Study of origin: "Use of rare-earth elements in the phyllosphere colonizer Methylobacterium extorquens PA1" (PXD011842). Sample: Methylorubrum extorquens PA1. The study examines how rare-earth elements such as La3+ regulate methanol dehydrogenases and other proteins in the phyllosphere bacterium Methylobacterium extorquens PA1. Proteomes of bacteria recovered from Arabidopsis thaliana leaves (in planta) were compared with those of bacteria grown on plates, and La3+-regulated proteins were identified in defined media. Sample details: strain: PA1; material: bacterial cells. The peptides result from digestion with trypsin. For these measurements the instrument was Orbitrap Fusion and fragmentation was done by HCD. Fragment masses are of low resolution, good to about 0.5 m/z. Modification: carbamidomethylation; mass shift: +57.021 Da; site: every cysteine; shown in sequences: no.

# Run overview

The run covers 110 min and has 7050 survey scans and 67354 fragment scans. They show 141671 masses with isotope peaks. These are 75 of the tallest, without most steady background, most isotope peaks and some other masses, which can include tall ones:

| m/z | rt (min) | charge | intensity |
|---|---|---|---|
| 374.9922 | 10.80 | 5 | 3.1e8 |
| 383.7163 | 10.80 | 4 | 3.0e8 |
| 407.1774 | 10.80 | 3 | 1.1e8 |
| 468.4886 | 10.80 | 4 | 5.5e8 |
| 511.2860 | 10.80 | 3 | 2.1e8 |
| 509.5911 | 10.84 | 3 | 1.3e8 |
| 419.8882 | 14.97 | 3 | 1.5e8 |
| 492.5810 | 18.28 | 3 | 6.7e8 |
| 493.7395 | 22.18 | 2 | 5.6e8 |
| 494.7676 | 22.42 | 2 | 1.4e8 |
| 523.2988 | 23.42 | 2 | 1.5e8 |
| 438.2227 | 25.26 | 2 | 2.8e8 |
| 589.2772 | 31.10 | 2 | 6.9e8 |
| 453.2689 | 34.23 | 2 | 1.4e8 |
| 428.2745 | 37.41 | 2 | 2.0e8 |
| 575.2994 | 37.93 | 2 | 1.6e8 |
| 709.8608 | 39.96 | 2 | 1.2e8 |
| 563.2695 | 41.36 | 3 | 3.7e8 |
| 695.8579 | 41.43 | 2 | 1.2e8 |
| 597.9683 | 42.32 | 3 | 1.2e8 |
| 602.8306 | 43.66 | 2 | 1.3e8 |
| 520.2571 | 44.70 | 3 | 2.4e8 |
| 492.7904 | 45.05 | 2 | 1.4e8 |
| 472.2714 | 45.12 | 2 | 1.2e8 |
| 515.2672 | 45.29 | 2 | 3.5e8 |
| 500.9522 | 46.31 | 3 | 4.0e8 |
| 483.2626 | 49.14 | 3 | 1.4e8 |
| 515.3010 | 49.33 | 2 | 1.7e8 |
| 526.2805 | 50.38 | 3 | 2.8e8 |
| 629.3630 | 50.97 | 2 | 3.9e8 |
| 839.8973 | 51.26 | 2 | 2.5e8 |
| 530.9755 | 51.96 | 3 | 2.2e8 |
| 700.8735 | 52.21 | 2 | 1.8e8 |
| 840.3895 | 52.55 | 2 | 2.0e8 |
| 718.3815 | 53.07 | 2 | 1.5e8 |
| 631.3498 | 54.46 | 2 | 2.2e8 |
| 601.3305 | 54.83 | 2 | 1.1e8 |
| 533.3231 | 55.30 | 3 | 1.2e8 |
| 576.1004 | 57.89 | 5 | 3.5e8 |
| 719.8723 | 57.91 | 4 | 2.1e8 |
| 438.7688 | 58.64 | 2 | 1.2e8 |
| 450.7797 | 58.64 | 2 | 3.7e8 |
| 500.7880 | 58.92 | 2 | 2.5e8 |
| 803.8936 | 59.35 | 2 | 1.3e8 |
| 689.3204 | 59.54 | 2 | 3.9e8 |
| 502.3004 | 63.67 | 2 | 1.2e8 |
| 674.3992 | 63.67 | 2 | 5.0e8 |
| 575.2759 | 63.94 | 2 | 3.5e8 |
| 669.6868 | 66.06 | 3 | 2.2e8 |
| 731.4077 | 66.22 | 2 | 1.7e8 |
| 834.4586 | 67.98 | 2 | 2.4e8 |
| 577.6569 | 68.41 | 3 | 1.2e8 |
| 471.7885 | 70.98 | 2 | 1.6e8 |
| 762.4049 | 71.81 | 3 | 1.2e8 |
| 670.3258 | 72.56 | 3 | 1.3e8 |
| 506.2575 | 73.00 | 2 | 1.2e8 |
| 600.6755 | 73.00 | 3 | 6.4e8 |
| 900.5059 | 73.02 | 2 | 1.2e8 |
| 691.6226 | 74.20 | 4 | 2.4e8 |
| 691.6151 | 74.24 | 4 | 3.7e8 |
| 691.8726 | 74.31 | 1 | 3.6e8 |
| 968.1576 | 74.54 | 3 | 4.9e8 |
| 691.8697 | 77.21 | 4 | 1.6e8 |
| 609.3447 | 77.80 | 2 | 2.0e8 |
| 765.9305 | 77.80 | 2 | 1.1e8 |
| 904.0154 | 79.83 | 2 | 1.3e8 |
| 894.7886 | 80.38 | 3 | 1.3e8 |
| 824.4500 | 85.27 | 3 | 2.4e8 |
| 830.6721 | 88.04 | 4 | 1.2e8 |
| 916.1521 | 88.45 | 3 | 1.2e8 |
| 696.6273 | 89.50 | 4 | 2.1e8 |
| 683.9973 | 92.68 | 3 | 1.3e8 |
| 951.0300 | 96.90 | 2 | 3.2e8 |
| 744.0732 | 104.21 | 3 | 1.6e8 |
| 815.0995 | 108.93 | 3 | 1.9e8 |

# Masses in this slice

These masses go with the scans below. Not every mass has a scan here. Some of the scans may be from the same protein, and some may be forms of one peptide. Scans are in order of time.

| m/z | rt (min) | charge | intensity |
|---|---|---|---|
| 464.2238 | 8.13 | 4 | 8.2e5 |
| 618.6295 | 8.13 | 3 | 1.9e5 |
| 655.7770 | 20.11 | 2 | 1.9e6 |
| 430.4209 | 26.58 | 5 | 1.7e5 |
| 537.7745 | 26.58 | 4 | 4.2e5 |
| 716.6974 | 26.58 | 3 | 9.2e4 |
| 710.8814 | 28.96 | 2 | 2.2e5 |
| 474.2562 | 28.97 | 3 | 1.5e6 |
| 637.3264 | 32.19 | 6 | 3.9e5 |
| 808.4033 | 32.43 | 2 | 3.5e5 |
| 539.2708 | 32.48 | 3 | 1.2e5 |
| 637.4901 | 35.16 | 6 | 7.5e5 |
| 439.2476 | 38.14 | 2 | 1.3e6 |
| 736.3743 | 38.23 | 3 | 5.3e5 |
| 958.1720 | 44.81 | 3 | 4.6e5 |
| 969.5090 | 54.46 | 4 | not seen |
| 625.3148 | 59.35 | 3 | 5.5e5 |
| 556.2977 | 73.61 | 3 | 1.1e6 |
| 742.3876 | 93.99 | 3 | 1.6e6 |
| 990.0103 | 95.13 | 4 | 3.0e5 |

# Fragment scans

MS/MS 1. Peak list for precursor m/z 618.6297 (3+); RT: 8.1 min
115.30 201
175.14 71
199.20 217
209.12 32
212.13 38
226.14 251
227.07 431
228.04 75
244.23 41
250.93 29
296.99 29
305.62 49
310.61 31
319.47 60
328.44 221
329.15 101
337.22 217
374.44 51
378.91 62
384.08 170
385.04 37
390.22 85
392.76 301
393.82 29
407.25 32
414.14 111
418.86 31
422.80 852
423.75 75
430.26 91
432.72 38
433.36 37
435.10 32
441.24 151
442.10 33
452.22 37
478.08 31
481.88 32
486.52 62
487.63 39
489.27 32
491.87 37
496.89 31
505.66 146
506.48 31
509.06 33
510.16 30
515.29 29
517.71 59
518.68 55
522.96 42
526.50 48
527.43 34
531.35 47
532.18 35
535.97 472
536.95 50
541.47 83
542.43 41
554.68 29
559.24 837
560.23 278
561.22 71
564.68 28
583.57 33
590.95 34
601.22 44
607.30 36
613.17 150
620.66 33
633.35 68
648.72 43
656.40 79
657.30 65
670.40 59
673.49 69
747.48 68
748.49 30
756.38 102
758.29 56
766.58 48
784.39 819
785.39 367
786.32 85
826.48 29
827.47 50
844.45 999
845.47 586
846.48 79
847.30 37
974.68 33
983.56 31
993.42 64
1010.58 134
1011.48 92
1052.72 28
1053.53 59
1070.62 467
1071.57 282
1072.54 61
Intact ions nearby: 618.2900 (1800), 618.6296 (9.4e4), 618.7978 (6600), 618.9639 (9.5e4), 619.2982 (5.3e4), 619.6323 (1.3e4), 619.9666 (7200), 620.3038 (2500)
First choice: SRGEEPQPEPNQDSKR, 99%
Source protein: Cell division protein FtsZ (ftsZ, A0AAX3WBU7, Methylorubrum extorquens)
Matched peaks: 175.14 is y1 | 390.22 is y3 | 633.35 is y5 | 747.48 is y6 | 844.45 is y7 | 422.80 is y7++ | 1070.62 is y9 | 535.97 is y9++ | 244.23 is b2 | 430.26 is b4 | 559.24 is b5 | 656.40 is b6 | 329.15 is b6++ | 784.39 is b7 | 392.76 is b7++ | 441.24 is b8++ | 1010.58 is b9 | 505.66 is b9++ | 826.48 is y7-H2O | 226.14 is b2-H2O | 227.07 is b2-NH3 | 756.38 is a7 | 560.23 is b5 isotope | 748.49 is y6 isotope | 785.39 is b7 isotope | 845.47 is y7 isotope | 1011.48 is b9 isotope | 1071.57 is y9 isotope

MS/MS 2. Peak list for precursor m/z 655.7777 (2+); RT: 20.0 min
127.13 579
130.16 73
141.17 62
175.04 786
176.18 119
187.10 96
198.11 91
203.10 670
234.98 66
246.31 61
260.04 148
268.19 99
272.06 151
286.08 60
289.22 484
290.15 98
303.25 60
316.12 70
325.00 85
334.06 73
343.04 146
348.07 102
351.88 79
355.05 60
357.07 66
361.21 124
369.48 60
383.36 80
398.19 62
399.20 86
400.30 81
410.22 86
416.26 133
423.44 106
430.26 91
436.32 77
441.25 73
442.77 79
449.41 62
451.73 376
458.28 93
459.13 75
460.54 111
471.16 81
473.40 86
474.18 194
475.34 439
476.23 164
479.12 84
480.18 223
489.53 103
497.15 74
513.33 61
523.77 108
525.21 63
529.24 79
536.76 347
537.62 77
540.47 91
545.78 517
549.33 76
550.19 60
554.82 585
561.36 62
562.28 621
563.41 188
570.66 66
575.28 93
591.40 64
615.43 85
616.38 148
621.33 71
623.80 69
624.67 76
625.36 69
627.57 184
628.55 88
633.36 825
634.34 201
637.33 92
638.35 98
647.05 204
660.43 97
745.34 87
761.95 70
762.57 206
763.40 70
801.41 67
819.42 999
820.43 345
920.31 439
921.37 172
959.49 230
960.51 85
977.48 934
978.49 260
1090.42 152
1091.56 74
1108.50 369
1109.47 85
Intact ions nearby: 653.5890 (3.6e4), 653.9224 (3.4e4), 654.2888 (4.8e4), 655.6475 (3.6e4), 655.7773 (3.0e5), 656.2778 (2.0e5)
First choice: AMMGTGEASGENR, 99%
Source protein: Cell division protein FtsZ (ftsZ, A0AAX3WBU7, Methylorubrum extorquens)
Matched peaks: 289.22 is y2 | 475.34 is y4 | 562.28 is y5 | 633.36 is y6 | 819.42 is y8 | 410.22 is y8++ | 920.31 is y9 | 977.48 is y10 | 489.53 is y10++ | 1108.50 is y11 | 554.82 is y11++ | 203.10 is b2 | 334.06 is b3 | 549.33 is b6 | 458.28 is y4-NH3 | 745.34 is y7-NH3 | 801.41 is y8-H2O | 959.49 is y10-H2O | 316.12 is b3-H2O | 474.18 is b5-H2O | 175.04 is a2 or y1 | 647.05 is prec-H2O++ | 476.23 is y4 isotope | 563.41 is y5 isotope | 634.34 is y6 isotope | 820.43 is y8 isotope | 921.37 is y9 isotope | 960.51 is y10-H2O isotope | 978.49 is y10 isotope | 1109.47 is y11 isotope

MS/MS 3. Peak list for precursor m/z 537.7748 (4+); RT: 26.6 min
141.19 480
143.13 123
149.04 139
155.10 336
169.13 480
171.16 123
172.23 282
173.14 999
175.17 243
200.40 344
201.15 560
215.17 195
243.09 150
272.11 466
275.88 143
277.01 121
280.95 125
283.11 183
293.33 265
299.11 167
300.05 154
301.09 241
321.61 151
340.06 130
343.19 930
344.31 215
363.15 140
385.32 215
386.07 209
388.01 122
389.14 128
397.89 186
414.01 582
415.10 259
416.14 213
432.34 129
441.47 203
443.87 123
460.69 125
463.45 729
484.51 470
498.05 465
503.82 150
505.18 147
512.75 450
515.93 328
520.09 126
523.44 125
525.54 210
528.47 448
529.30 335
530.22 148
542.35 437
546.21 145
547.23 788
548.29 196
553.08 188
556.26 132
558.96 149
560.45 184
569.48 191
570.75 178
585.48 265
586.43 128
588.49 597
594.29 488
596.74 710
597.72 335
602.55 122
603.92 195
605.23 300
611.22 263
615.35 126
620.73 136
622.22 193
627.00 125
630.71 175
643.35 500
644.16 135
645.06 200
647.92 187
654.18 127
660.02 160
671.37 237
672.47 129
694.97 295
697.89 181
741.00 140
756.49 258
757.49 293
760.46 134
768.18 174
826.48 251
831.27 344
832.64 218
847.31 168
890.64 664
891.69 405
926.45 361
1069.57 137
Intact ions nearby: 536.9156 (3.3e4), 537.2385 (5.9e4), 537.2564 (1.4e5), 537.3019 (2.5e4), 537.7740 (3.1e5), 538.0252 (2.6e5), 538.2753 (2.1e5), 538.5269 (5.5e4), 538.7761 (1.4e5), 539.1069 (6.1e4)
First choice: AEPAPAMHHHDVVLTQAPAR, 99%
Source protein: Cell division protein FtsZ (ftsZ, A0AAX3WBU7, Methylorubrum extorquens)
Matched peaks: 175.17 is y1 | 343.19 is y3 | 172.23 is y3++ | 542.35 is y5 | 643.35 is y6 | 756.49 is y7 | 1069.57 is y10 | 603.92 is y11++ | 741.00 is y13++ | 890.64 is y16++ | 594.29 is y16+++ | 926.45 is y17++ | 201.15 is b2 | 173.14 is a2 | 644.16 is y6 isotope

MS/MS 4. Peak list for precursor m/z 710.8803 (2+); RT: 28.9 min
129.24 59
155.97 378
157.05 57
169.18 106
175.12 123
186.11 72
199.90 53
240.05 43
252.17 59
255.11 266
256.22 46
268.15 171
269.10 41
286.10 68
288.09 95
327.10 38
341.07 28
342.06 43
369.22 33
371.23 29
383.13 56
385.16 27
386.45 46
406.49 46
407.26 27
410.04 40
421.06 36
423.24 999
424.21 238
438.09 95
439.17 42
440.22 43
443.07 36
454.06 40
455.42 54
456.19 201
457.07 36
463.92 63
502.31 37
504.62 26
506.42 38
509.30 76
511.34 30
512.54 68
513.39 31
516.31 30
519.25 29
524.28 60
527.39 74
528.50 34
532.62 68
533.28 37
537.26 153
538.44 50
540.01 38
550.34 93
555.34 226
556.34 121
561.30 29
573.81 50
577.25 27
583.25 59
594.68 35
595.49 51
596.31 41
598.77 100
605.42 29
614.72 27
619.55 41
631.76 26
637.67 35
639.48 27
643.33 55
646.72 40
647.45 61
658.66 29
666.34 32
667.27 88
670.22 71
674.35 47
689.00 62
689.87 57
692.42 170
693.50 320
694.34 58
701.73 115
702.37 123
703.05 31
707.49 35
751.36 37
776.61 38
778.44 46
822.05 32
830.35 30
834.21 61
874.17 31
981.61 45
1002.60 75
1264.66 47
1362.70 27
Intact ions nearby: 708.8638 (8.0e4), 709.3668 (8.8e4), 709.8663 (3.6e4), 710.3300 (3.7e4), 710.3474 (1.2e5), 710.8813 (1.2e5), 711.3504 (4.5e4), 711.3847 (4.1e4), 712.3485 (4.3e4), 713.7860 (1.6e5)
First choice: REEVEAAPVPAPR, 98%
Source protein: Cell division protein FtsZ (ftsZ, A0AAX3WBU7, Methylorubrum extorquens)
Matched peaks: 175.12 is y1 | 440.22 is y4 | 707.49 is y7 | 778.44 is y8 | 1264.66 is y12 | 286.10 is b2 | 643.33 is b5 | 981.61 is b9 | 255.11 is y2-NH3 | 423.24 is y4-NH3 | 268.15 is b2-H2O | 129.24 is a1 | 701.73 is prec-H2O++ | 424.21 is y4-NH3 isotope

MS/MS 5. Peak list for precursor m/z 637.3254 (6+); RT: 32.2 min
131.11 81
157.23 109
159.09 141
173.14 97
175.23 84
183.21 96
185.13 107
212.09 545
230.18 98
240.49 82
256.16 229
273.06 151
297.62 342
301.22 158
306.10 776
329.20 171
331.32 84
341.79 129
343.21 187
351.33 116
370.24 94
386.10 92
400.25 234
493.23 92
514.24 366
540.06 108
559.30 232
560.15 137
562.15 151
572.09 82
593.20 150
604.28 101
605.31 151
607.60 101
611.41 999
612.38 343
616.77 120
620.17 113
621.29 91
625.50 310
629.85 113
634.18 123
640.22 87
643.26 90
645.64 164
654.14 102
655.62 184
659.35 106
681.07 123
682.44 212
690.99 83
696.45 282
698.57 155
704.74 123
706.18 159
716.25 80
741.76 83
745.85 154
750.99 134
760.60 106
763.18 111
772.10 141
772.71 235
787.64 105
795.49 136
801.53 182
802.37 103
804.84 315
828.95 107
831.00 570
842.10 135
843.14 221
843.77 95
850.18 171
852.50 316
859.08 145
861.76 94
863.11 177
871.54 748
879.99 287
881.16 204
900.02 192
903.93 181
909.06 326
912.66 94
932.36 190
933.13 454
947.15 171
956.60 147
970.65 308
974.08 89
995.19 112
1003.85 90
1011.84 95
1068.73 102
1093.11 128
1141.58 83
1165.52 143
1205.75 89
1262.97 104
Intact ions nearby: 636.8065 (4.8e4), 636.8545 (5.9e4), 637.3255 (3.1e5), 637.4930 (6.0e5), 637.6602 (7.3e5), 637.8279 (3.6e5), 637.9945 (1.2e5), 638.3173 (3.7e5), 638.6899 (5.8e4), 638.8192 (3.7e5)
First choice: ASAALSPASTHQAAQQNGHQPSHRPGPEPLLAPNAGPR, 99%
Source protein: Cell division protein FtsZ (ftsZ, A0AAX3WBU7, Methylorubrum extorquens)
Matched peaks: 175.23 is y1 | 329.20 is y3 | 400.25 is y4 | 514.24 is y5 | 611.41 is y6 | 306.10 is y6++ | 682.44 is y7 | 795.49 is y8 | 1093.11 is y21++ | 852.50 is y24+++ | 159.09 is b2 | 230.18 is b3 | 301.22 is b4 | 212.09 is b3-H2O | 131.11 is a2 | 612.38 is y6 isotope

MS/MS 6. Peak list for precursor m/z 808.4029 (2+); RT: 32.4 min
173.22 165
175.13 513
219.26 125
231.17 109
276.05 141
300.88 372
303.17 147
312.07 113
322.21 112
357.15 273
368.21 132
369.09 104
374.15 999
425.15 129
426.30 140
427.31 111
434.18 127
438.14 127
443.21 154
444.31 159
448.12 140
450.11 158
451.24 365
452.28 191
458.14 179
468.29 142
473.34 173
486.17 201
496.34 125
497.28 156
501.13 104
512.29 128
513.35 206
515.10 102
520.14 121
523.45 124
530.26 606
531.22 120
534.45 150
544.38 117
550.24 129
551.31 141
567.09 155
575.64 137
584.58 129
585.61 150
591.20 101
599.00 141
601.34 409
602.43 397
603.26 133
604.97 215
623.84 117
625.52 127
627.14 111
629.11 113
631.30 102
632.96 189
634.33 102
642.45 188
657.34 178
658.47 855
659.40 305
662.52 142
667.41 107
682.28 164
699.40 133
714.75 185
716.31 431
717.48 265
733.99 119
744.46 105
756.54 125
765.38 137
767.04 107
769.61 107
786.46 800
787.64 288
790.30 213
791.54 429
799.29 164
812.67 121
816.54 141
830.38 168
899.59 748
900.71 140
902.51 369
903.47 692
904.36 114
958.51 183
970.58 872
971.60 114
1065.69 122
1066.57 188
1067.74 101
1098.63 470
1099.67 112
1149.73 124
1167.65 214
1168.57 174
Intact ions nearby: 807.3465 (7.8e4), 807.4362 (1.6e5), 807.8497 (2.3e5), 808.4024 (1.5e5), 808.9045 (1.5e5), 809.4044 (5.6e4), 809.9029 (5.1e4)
First choice: GMSGGQQALQQGVAQR, 99%
Source protein: a variant or close relative of 3-hydroxyisobutyryl-CoA hydrolase (TK0001_1200, A0A2N9AKM5, Methylorubrum extorquens)
Matched peaks: 175.13 is y1 | 303.17 is y2 | 374.15 is y3 | 473.34 is y4 | 530.26 is y5 | 658.47 is y6 | 786.46 is y7 | 899.59 is y8 | 970.58 is y9 | 1098.63 is y10 | 276.05 is b3 | 830.38 is b9 | 958.51 is b10 | 512.29 is y5-H2O | 513.35 is y5-NH3 | 501.13 is b6-NH3 | 699.40 is b8-H2O | 531.22 is y5 isotope | 659.40 is y6 isotope | 787.64 is y7 isotope | 900.71 is y8 isotope | 971.60 is y9 isotope | 1099.67 is y10 isotope

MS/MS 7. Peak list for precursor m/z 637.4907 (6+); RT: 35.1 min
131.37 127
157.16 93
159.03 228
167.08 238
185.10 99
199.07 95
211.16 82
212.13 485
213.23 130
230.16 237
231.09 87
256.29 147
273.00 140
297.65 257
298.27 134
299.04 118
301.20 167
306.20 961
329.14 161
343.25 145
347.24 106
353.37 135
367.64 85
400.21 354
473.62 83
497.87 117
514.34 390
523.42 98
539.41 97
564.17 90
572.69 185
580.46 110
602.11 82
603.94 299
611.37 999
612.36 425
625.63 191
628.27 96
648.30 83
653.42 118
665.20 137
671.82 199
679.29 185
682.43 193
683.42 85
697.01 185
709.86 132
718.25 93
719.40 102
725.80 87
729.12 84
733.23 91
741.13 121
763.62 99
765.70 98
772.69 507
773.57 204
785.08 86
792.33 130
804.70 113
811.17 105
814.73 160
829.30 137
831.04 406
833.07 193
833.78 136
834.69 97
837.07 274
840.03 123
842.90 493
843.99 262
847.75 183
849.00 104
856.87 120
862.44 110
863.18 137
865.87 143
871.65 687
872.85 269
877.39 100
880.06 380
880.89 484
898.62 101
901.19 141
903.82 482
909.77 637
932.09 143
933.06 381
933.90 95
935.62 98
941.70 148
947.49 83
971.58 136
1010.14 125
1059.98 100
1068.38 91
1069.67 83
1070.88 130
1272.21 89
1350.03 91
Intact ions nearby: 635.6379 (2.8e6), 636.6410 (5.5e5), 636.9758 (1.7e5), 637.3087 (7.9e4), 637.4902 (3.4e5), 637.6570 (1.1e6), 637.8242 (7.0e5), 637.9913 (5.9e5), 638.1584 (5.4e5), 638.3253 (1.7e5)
Against scan 5, this peptide measures about 0.99 Da heavier. The peaks in common include that scan's b3, b4, y3, y4, y5, y6, y6++ and y7.
First choice: ASAALSPASTHQAAQQN(+0.98)GHQPSHRPGPEPLLAPNAGPR, 65% / ASAALSPASTHQAAQQ(+0.98)NGHQPSHRPGPEPLLAPNAGPR, 5%
The peaks do not settle the modification site.
Source protein: Cell division protein FtsZ (ftsZ, A0AAX3WBU7, Methylorubrum extorquens), if the peptide is right
Matched peaks (best match): 329.14 is y3 | 400.21 is y4 | 514.34 is y5 | 611.37 is y6 | 306.20 is y6++ | 682.43 is y7 | 840.03 is y16++ | 159.03 is b2 | 230.16 is b3 | 301.20 is b4 | 497.87 is b11++ | 697.01 is b15++ | 157.16 is y1-H2O | 212.13 is b3-H2O | 612.36 is y6 isotope | 683.42 is y7 isotope

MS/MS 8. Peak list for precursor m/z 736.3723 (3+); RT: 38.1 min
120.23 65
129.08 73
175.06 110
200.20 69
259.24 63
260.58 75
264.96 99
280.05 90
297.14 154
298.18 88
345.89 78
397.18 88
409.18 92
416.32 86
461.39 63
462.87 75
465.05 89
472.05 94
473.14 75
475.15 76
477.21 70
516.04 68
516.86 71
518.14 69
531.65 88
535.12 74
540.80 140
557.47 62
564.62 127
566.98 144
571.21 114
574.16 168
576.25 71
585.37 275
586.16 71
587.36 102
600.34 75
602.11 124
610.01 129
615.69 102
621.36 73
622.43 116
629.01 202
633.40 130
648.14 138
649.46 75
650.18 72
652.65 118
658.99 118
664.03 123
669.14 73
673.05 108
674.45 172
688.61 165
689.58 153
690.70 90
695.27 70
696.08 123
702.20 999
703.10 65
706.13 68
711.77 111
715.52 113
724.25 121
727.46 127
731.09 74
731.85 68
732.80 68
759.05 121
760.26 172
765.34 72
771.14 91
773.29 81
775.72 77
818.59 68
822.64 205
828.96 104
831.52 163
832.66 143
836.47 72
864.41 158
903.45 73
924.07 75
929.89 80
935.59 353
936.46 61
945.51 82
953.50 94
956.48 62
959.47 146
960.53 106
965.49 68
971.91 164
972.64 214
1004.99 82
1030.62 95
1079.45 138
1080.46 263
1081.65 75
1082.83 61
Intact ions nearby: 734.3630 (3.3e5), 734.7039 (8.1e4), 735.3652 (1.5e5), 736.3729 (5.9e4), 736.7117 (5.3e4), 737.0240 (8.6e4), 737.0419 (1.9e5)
First choice: APAPQAPQYRPAQGN(+0.98)LDAQGR, 65% / APAPQAPQYRPAQGNLDAQ(+0.98)GR, 10% / APAPQAPQYRPAQ(+0.98)GNLDAQGR, 10%
The peaks do not settle the modification site.
Source protein: Cell division protein FtsZ (ftsZ, A0AAX3WBU7, Methylorubrum extorquens)
Matched peaks (best match): 175.06 is y1 | 416.32 is y8++ | 959.47 is y9 | 1030.62 is y10 | 516.04 is y10++ | 564.62 is y11++ | 724.25 is y13++ | 836.47 is y15++ | 935.59 is y17++ | 633.40 is b7 | 1080.46 is b10 | 540.80 is b10++ | 822.64 is b16-H2O++ | 831.52 is y8 or b16++ | 960.53 is y9 isotope | 1081.65 is b10 isotope

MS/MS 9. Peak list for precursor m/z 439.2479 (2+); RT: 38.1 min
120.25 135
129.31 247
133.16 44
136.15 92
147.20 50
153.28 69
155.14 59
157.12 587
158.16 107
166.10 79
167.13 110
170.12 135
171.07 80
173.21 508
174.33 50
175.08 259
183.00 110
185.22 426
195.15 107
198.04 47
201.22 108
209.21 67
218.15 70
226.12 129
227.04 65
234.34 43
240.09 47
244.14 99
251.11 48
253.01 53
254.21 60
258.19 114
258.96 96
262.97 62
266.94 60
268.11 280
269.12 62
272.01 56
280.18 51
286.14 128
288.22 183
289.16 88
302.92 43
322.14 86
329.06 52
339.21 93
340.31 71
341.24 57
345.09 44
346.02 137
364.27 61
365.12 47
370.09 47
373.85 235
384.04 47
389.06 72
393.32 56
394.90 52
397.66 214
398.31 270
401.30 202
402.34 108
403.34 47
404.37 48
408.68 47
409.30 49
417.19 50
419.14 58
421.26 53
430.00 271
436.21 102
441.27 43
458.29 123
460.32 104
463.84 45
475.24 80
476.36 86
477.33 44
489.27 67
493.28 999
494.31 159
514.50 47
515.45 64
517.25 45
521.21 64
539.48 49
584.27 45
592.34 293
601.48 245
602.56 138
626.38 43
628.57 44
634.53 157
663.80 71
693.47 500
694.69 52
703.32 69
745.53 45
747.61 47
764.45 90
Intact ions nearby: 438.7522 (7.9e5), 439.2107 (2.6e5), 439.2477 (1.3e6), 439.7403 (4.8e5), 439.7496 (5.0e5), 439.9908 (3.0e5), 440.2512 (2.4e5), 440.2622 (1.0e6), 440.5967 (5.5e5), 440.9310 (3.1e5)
First choice: LATVGFGGR, 99%
Source protein: Cell division protein FtsZ (ftsZ, A0AAX3WBU7, Methylorubrum extorquens)
Matched peaks: 175.08 is y1 | 436.21 is y4 | 493.28 is y5 | 592.34 is y6 | 693.47 is y7 | 764.45 is y8 | 185.22 is b2 | 286.14 is b3 | 703.32 is b8 | 167.13 is b2-H2O | 268.11 is b3-H2O | 157.12 is a2 | 258.19 is a3 | 120.25 is imm. F | 494.31 is y5 isotope

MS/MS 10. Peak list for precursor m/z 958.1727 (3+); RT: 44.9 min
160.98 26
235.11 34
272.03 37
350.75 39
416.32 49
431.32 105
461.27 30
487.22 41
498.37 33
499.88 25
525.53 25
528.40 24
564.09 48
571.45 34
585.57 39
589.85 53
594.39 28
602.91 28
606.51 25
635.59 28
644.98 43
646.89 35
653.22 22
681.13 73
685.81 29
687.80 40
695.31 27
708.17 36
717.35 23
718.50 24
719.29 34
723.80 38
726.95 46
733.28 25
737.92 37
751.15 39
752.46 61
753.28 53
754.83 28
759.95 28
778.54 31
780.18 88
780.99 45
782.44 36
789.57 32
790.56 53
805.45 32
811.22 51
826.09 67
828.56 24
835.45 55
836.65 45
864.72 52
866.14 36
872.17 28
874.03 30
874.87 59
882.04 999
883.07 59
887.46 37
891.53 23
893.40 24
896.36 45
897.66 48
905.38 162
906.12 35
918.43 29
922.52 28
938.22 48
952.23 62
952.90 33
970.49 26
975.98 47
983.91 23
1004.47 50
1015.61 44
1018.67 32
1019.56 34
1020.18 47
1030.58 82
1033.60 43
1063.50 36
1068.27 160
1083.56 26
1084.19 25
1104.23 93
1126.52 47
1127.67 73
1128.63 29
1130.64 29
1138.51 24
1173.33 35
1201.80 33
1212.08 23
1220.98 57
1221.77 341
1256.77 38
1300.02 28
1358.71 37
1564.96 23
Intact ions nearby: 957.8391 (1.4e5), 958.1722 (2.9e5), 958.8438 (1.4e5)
First choice: VEPALRAPAPQAPQYRPAQGNLDAQGR with an M+1 precursor, 70%
Source protein: Cell division protein FtsZ (ftsZ, A0AAX3WBU7, Methylorubrum extorquens), if the peptide is right
Matched peaks: 431.32 is y4 | 1126.52 is y11 | 1019.56 is y19++ | 1068.27 is y20++ | 882.04 is y25+++ | 905.38 is b9 | 1130.64 is b11 | 1201.80 is b12 | 1256.77 is b24++

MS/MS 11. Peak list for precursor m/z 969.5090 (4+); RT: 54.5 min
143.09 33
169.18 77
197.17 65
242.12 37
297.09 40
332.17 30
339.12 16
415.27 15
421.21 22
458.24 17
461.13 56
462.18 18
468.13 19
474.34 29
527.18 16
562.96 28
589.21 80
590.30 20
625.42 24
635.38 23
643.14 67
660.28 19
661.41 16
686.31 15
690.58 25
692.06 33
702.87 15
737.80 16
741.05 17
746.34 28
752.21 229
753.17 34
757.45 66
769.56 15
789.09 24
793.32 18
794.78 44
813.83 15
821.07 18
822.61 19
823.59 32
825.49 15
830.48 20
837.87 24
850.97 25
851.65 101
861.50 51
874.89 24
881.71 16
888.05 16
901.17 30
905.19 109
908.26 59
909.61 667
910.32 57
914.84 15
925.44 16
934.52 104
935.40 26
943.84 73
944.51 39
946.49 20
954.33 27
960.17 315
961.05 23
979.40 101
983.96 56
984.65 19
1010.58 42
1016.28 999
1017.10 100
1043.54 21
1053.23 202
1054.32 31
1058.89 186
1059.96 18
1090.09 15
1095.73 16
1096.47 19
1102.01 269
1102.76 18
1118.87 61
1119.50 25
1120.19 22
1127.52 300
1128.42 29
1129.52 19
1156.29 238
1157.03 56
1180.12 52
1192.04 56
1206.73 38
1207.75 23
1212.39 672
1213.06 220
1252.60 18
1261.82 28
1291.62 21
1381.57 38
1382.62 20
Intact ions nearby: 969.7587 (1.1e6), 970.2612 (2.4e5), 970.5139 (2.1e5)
First choice: AAVPAYEQPAPAQAQEPAQAANGPYVPPRPQLARPPR, 99%
Source protein: Cell division protein FtsZ (ftsZ, A0AAX3WBU7, Methylorubrum extorquens)
Matched peaks: 934.52 is y8 | 979.40 is y18++ | 1127.52 is y21++ | 752.21 is y21+++ | 1016.28 is y29+++ | 1058.89 is y30+++ | 1102.01 is y31+++ | 1212.39 is y34+++ | 143.09 is b2 | 242.12 is b3 | 830.48 is b8 | 909.61 is b9-H2O | 960.17 is b19++ or y27+++ | 1156.29 is b24-H2O++ or y32+++ | 935.40 is y8 isotope

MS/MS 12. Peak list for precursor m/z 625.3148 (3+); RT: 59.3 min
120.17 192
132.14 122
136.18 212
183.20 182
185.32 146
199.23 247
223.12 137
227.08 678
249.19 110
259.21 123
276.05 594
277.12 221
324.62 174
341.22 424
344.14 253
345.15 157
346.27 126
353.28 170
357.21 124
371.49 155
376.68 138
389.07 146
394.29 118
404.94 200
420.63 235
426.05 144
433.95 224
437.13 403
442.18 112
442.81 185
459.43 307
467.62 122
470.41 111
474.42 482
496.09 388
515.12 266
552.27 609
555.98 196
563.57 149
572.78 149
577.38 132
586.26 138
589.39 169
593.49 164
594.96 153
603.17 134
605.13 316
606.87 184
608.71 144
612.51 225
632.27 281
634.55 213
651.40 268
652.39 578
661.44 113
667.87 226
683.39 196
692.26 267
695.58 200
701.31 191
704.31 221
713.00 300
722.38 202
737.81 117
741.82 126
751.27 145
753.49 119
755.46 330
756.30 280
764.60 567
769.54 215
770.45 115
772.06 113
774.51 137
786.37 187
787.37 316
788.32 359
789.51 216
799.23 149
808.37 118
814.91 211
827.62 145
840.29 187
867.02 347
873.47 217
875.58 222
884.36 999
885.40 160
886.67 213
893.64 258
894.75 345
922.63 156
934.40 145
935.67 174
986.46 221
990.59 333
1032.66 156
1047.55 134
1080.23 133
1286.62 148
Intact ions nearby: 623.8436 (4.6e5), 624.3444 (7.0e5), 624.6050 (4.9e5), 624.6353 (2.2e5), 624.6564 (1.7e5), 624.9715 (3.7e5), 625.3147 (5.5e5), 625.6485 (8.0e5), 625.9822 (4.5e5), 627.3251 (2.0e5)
First choice: DVREPSAEPEIVFETR, 99%
Source protein: 3-hydroxyisobutyryl-CoA hydrolase (TK0001_1200, A0A2N9AKM5, Methylorubrum extorquens)
Matched peaks: 276.05 is y2 | 552.27 is y4 | 651.40 is y5 | 764.60 is y6 | 893.64 is y7 | 990.59 is y8 | 496.09 is y8++ | 755.46 is b7 | 884.36 is b8 | 442.81 is b8++ | 555.98 is b10++ | 612.51 is b11++ | 259.21 is y2-NH3 | 353.28 is b3-H2O | 120.17 is imm. F | 885.40 is b8 isotope

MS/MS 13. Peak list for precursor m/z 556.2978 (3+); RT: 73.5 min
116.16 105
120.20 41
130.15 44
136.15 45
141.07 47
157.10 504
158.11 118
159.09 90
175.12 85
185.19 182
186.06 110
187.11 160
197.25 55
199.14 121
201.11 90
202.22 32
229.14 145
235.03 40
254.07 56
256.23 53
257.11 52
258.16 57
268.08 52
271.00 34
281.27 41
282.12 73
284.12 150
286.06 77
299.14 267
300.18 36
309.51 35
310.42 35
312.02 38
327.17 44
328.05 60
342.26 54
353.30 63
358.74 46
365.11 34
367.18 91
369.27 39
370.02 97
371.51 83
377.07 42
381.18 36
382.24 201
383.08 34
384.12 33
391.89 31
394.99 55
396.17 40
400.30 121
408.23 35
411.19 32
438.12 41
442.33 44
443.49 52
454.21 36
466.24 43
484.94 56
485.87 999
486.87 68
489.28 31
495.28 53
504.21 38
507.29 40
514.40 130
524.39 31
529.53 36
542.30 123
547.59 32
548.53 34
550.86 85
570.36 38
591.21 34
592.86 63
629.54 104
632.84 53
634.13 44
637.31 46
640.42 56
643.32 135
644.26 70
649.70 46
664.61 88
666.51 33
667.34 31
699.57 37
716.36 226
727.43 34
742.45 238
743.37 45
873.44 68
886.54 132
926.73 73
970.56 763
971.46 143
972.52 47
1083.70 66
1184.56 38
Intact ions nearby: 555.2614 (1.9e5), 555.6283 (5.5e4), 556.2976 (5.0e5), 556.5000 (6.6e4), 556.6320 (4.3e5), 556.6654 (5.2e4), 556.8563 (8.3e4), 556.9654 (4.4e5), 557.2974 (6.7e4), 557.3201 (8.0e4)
First choice: ALNALTLPMVEAMHR, 99%
Source protein: 3-hydroxyisobutyryl-CoA hydrolase (TK0001_1200, A0A2N9AKM5, Methylorubrum extorquens)
Matched peaks: 175.12 is y1 | 514.40 is y4 | 643.32 is y5 | 742.45 is y6 | 873.44 is y7 | 970.56 is y8 | 485.87 is y8++ | 1083.70 is y9 | 542.30 is y9++ | 1184.56 is y10 | 592.86 is y10++ | 185.19 is b2 | 299.14 is b3 | 157.10 is a2 or y1-H2O | 644.26 is y5 isotope | 743.37 is y6 isotope | 971.46 is y8 isotope

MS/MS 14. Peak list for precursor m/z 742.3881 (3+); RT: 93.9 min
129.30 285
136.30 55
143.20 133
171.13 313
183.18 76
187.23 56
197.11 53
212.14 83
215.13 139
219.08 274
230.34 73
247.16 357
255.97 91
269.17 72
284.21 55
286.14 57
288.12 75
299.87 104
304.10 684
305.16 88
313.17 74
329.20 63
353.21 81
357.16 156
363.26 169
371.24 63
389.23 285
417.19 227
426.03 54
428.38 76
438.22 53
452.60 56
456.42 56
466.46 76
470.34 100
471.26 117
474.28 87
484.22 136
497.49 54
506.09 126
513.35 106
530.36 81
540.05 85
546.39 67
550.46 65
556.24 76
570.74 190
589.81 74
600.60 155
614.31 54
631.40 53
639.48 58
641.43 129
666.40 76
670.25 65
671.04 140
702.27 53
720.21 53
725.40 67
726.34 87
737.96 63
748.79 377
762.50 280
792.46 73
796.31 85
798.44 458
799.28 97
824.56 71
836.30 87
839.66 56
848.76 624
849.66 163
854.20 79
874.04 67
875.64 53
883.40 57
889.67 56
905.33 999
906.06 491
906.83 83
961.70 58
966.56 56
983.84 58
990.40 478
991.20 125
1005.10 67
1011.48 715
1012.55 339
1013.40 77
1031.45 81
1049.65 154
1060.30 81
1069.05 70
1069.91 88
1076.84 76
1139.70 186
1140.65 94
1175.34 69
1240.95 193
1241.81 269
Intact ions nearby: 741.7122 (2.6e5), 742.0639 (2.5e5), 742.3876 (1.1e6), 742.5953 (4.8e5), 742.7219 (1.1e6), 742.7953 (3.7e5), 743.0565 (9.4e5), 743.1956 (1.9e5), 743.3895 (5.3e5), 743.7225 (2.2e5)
First choice: DMGILTVGVVTKPFQFEGMR, 99%
Source protein: Cell division protein FtsZ (ftsZ, A0AAX3WBU7, Methylorubrum extorquens)
Matched peaks: 363.26 is y3 | 639.48 is y5 | 1011.48 is y8 | 1139.70 is y9 | 720.21 is y12++ | 748.79 is y13++ | 848.76 is y15++ | 905.33 is y16++ | 961.70 is y17++ | 990.40 is y18++ | 247.16 is b2 | 304.10 is b3 | 417.19 is b4 | 530.36 is b5 | 631.40 is b6 | 474.28 is y4-H2O | 286.14 is b3-H2O | 219.08 is a2 | 389.23 is a4 | 1012.55 is y8 isotope | 1140.65 is y9 isotope

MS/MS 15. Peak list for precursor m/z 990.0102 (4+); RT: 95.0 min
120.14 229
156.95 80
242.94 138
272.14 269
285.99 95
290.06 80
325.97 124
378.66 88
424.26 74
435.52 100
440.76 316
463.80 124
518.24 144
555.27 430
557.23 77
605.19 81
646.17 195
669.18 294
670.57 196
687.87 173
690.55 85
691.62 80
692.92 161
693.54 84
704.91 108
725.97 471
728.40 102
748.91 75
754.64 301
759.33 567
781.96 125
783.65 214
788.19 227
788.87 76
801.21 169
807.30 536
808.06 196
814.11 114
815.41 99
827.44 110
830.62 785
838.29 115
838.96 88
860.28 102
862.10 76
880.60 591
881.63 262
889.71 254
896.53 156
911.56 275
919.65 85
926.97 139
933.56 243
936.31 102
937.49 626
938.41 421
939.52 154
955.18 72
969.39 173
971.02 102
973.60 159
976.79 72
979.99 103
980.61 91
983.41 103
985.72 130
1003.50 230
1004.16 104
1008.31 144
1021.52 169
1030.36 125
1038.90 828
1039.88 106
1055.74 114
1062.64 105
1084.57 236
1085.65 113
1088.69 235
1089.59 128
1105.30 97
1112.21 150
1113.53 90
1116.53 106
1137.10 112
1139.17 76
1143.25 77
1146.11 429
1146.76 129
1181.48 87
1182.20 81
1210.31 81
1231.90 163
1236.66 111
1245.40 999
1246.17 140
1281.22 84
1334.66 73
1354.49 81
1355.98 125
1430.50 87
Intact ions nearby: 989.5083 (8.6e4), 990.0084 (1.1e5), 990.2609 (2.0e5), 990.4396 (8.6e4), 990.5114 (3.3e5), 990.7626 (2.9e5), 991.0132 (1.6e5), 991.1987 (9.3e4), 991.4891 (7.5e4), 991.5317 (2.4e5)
First choice: AVIIDKDNRPAWQPATLDAVDAGAIEAAFGPLDGPEPR, 99%
Source protein: 3-hydroxyisobutyryl-CoA hydrolase (TK0001_1200, A0A2N9AKM5, Methylorubrum extorquens)
Matched peaks: 272.14 is y2 | 555.27 is y5 | 880.60 is y8 | 440.76 is y8++ | 937.49 is y9 | 1084.57 is y10 | 435.52 is b8++ | 690.55 is b12++ | 754.64 is b13++ | 1038.90 is b19++ | 725.97 is b20+++ | 1245.40 is b24++ | 830.62 is b24+++ | 985.72 is prec-H2O++++ | 120.14 is imm. F | 881.63 is y8 isotope | 938.41 is y9 isotope | 1085.65 is y10 isotope

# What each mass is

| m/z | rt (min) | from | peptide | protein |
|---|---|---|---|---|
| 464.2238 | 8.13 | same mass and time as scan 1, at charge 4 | SRGEEPQPEPNQDSKR | ftsZ |
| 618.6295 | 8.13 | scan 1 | SRGEEPQPEPNQDSKR | ftsZ |
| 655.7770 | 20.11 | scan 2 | AMMGTGEASGENR | ftsZ |
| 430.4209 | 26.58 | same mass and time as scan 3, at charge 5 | AEPAPAMHHHDVVLTQAPAR | ftsZ |
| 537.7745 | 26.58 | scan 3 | AEPAPAMHHHDVVLTQAPAR | ftsZ |
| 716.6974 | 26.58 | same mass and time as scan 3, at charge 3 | AEPAPAMHHHDVVLTQAPAR | ftsZ |
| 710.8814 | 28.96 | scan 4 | REEVEAAPVPAPR | ftsZ |
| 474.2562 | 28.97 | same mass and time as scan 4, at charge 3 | REEVEAAPVPAPR | ftsZ |
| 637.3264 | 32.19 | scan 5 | ASAALSPASTHQAAQQNGHQPSHRPGPEPLLAPNAGPR | ftsZ |
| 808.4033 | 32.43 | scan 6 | GMSGGQQALQQGVAQR | a variant or close relative of 3-hydroxyisobutyryl-CoA hydrolase (A0A2N9AKM5) |
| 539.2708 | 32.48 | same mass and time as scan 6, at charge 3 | GMSGGQQALQQGVAQR | a variant or close relative of 3-hydroxyisobutyryl-CoA hydrolase (A0A2N9AKM5) |
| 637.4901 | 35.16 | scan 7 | ASAALSPASTHQAAQQN(+0.98)GHQPSHRPGPEPLLAPNAGPR (uncertain) | ftsZ, if the peptide is right |
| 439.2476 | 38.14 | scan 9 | LATVGFGGR | ftsZ |
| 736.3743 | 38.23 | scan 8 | APAPQAPQYRPAQGN(+0.98)LDAQGR (site uncertain) | ftsZ |
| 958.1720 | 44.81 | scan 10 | VEPALRAPAPQAPQYRPAQGNLDAQGR with an M+1 precursor (uncertain) | ftsZ, if the peptide is right |
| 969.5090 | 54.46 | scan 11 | AAVPAYEQPAPAQAQEPAQAANGPYVPPRPQLARPPR | ftsZ |
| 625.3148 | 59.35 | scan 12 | DVREPSAEPEIVFETR | 3-hydroxyisobutyryl-CoA hydrolase (A0A2N9AKM5) |
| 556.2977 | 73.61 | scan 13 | ALNALTLPMVEAMHR | 3-hydroxyisobutyryl-CoA hydrolase (A0A2N9AKM5) |
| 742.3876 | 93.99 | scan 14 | DMGILTVGVVTKPFQFEGMR | ftsZ |
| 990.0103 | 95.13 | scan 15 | AVIIDKDNRPAWQPATLDAVDAGAIEAAFGPLDGPEPR | 3-hydroxyisobutyryl-CoA hydrolase (A0A2N9AKM5) |

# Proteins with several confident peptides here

- Scans 1, 2, 3, 4, 5, 8, 9, 11 and 14: 9 peptides of Cell division protein FtsZ (ftsZ, A0AAX3WBU7, Methylorubrum extorquens). These scans cover residues 126-145, 227-239, 356-393, 407-463, 481-496, 503-524 and 542-562 of its 585 residues. Scans 7 and 10 may belong here too.
- Scans 6, 12, 13 and 15: 4 peptides of 3-hydroxyisobutyryl-CoA hydrolase (TK0001_1200, A0A2N9AKM5, Methylorubrum extorquens) or of its close relatives.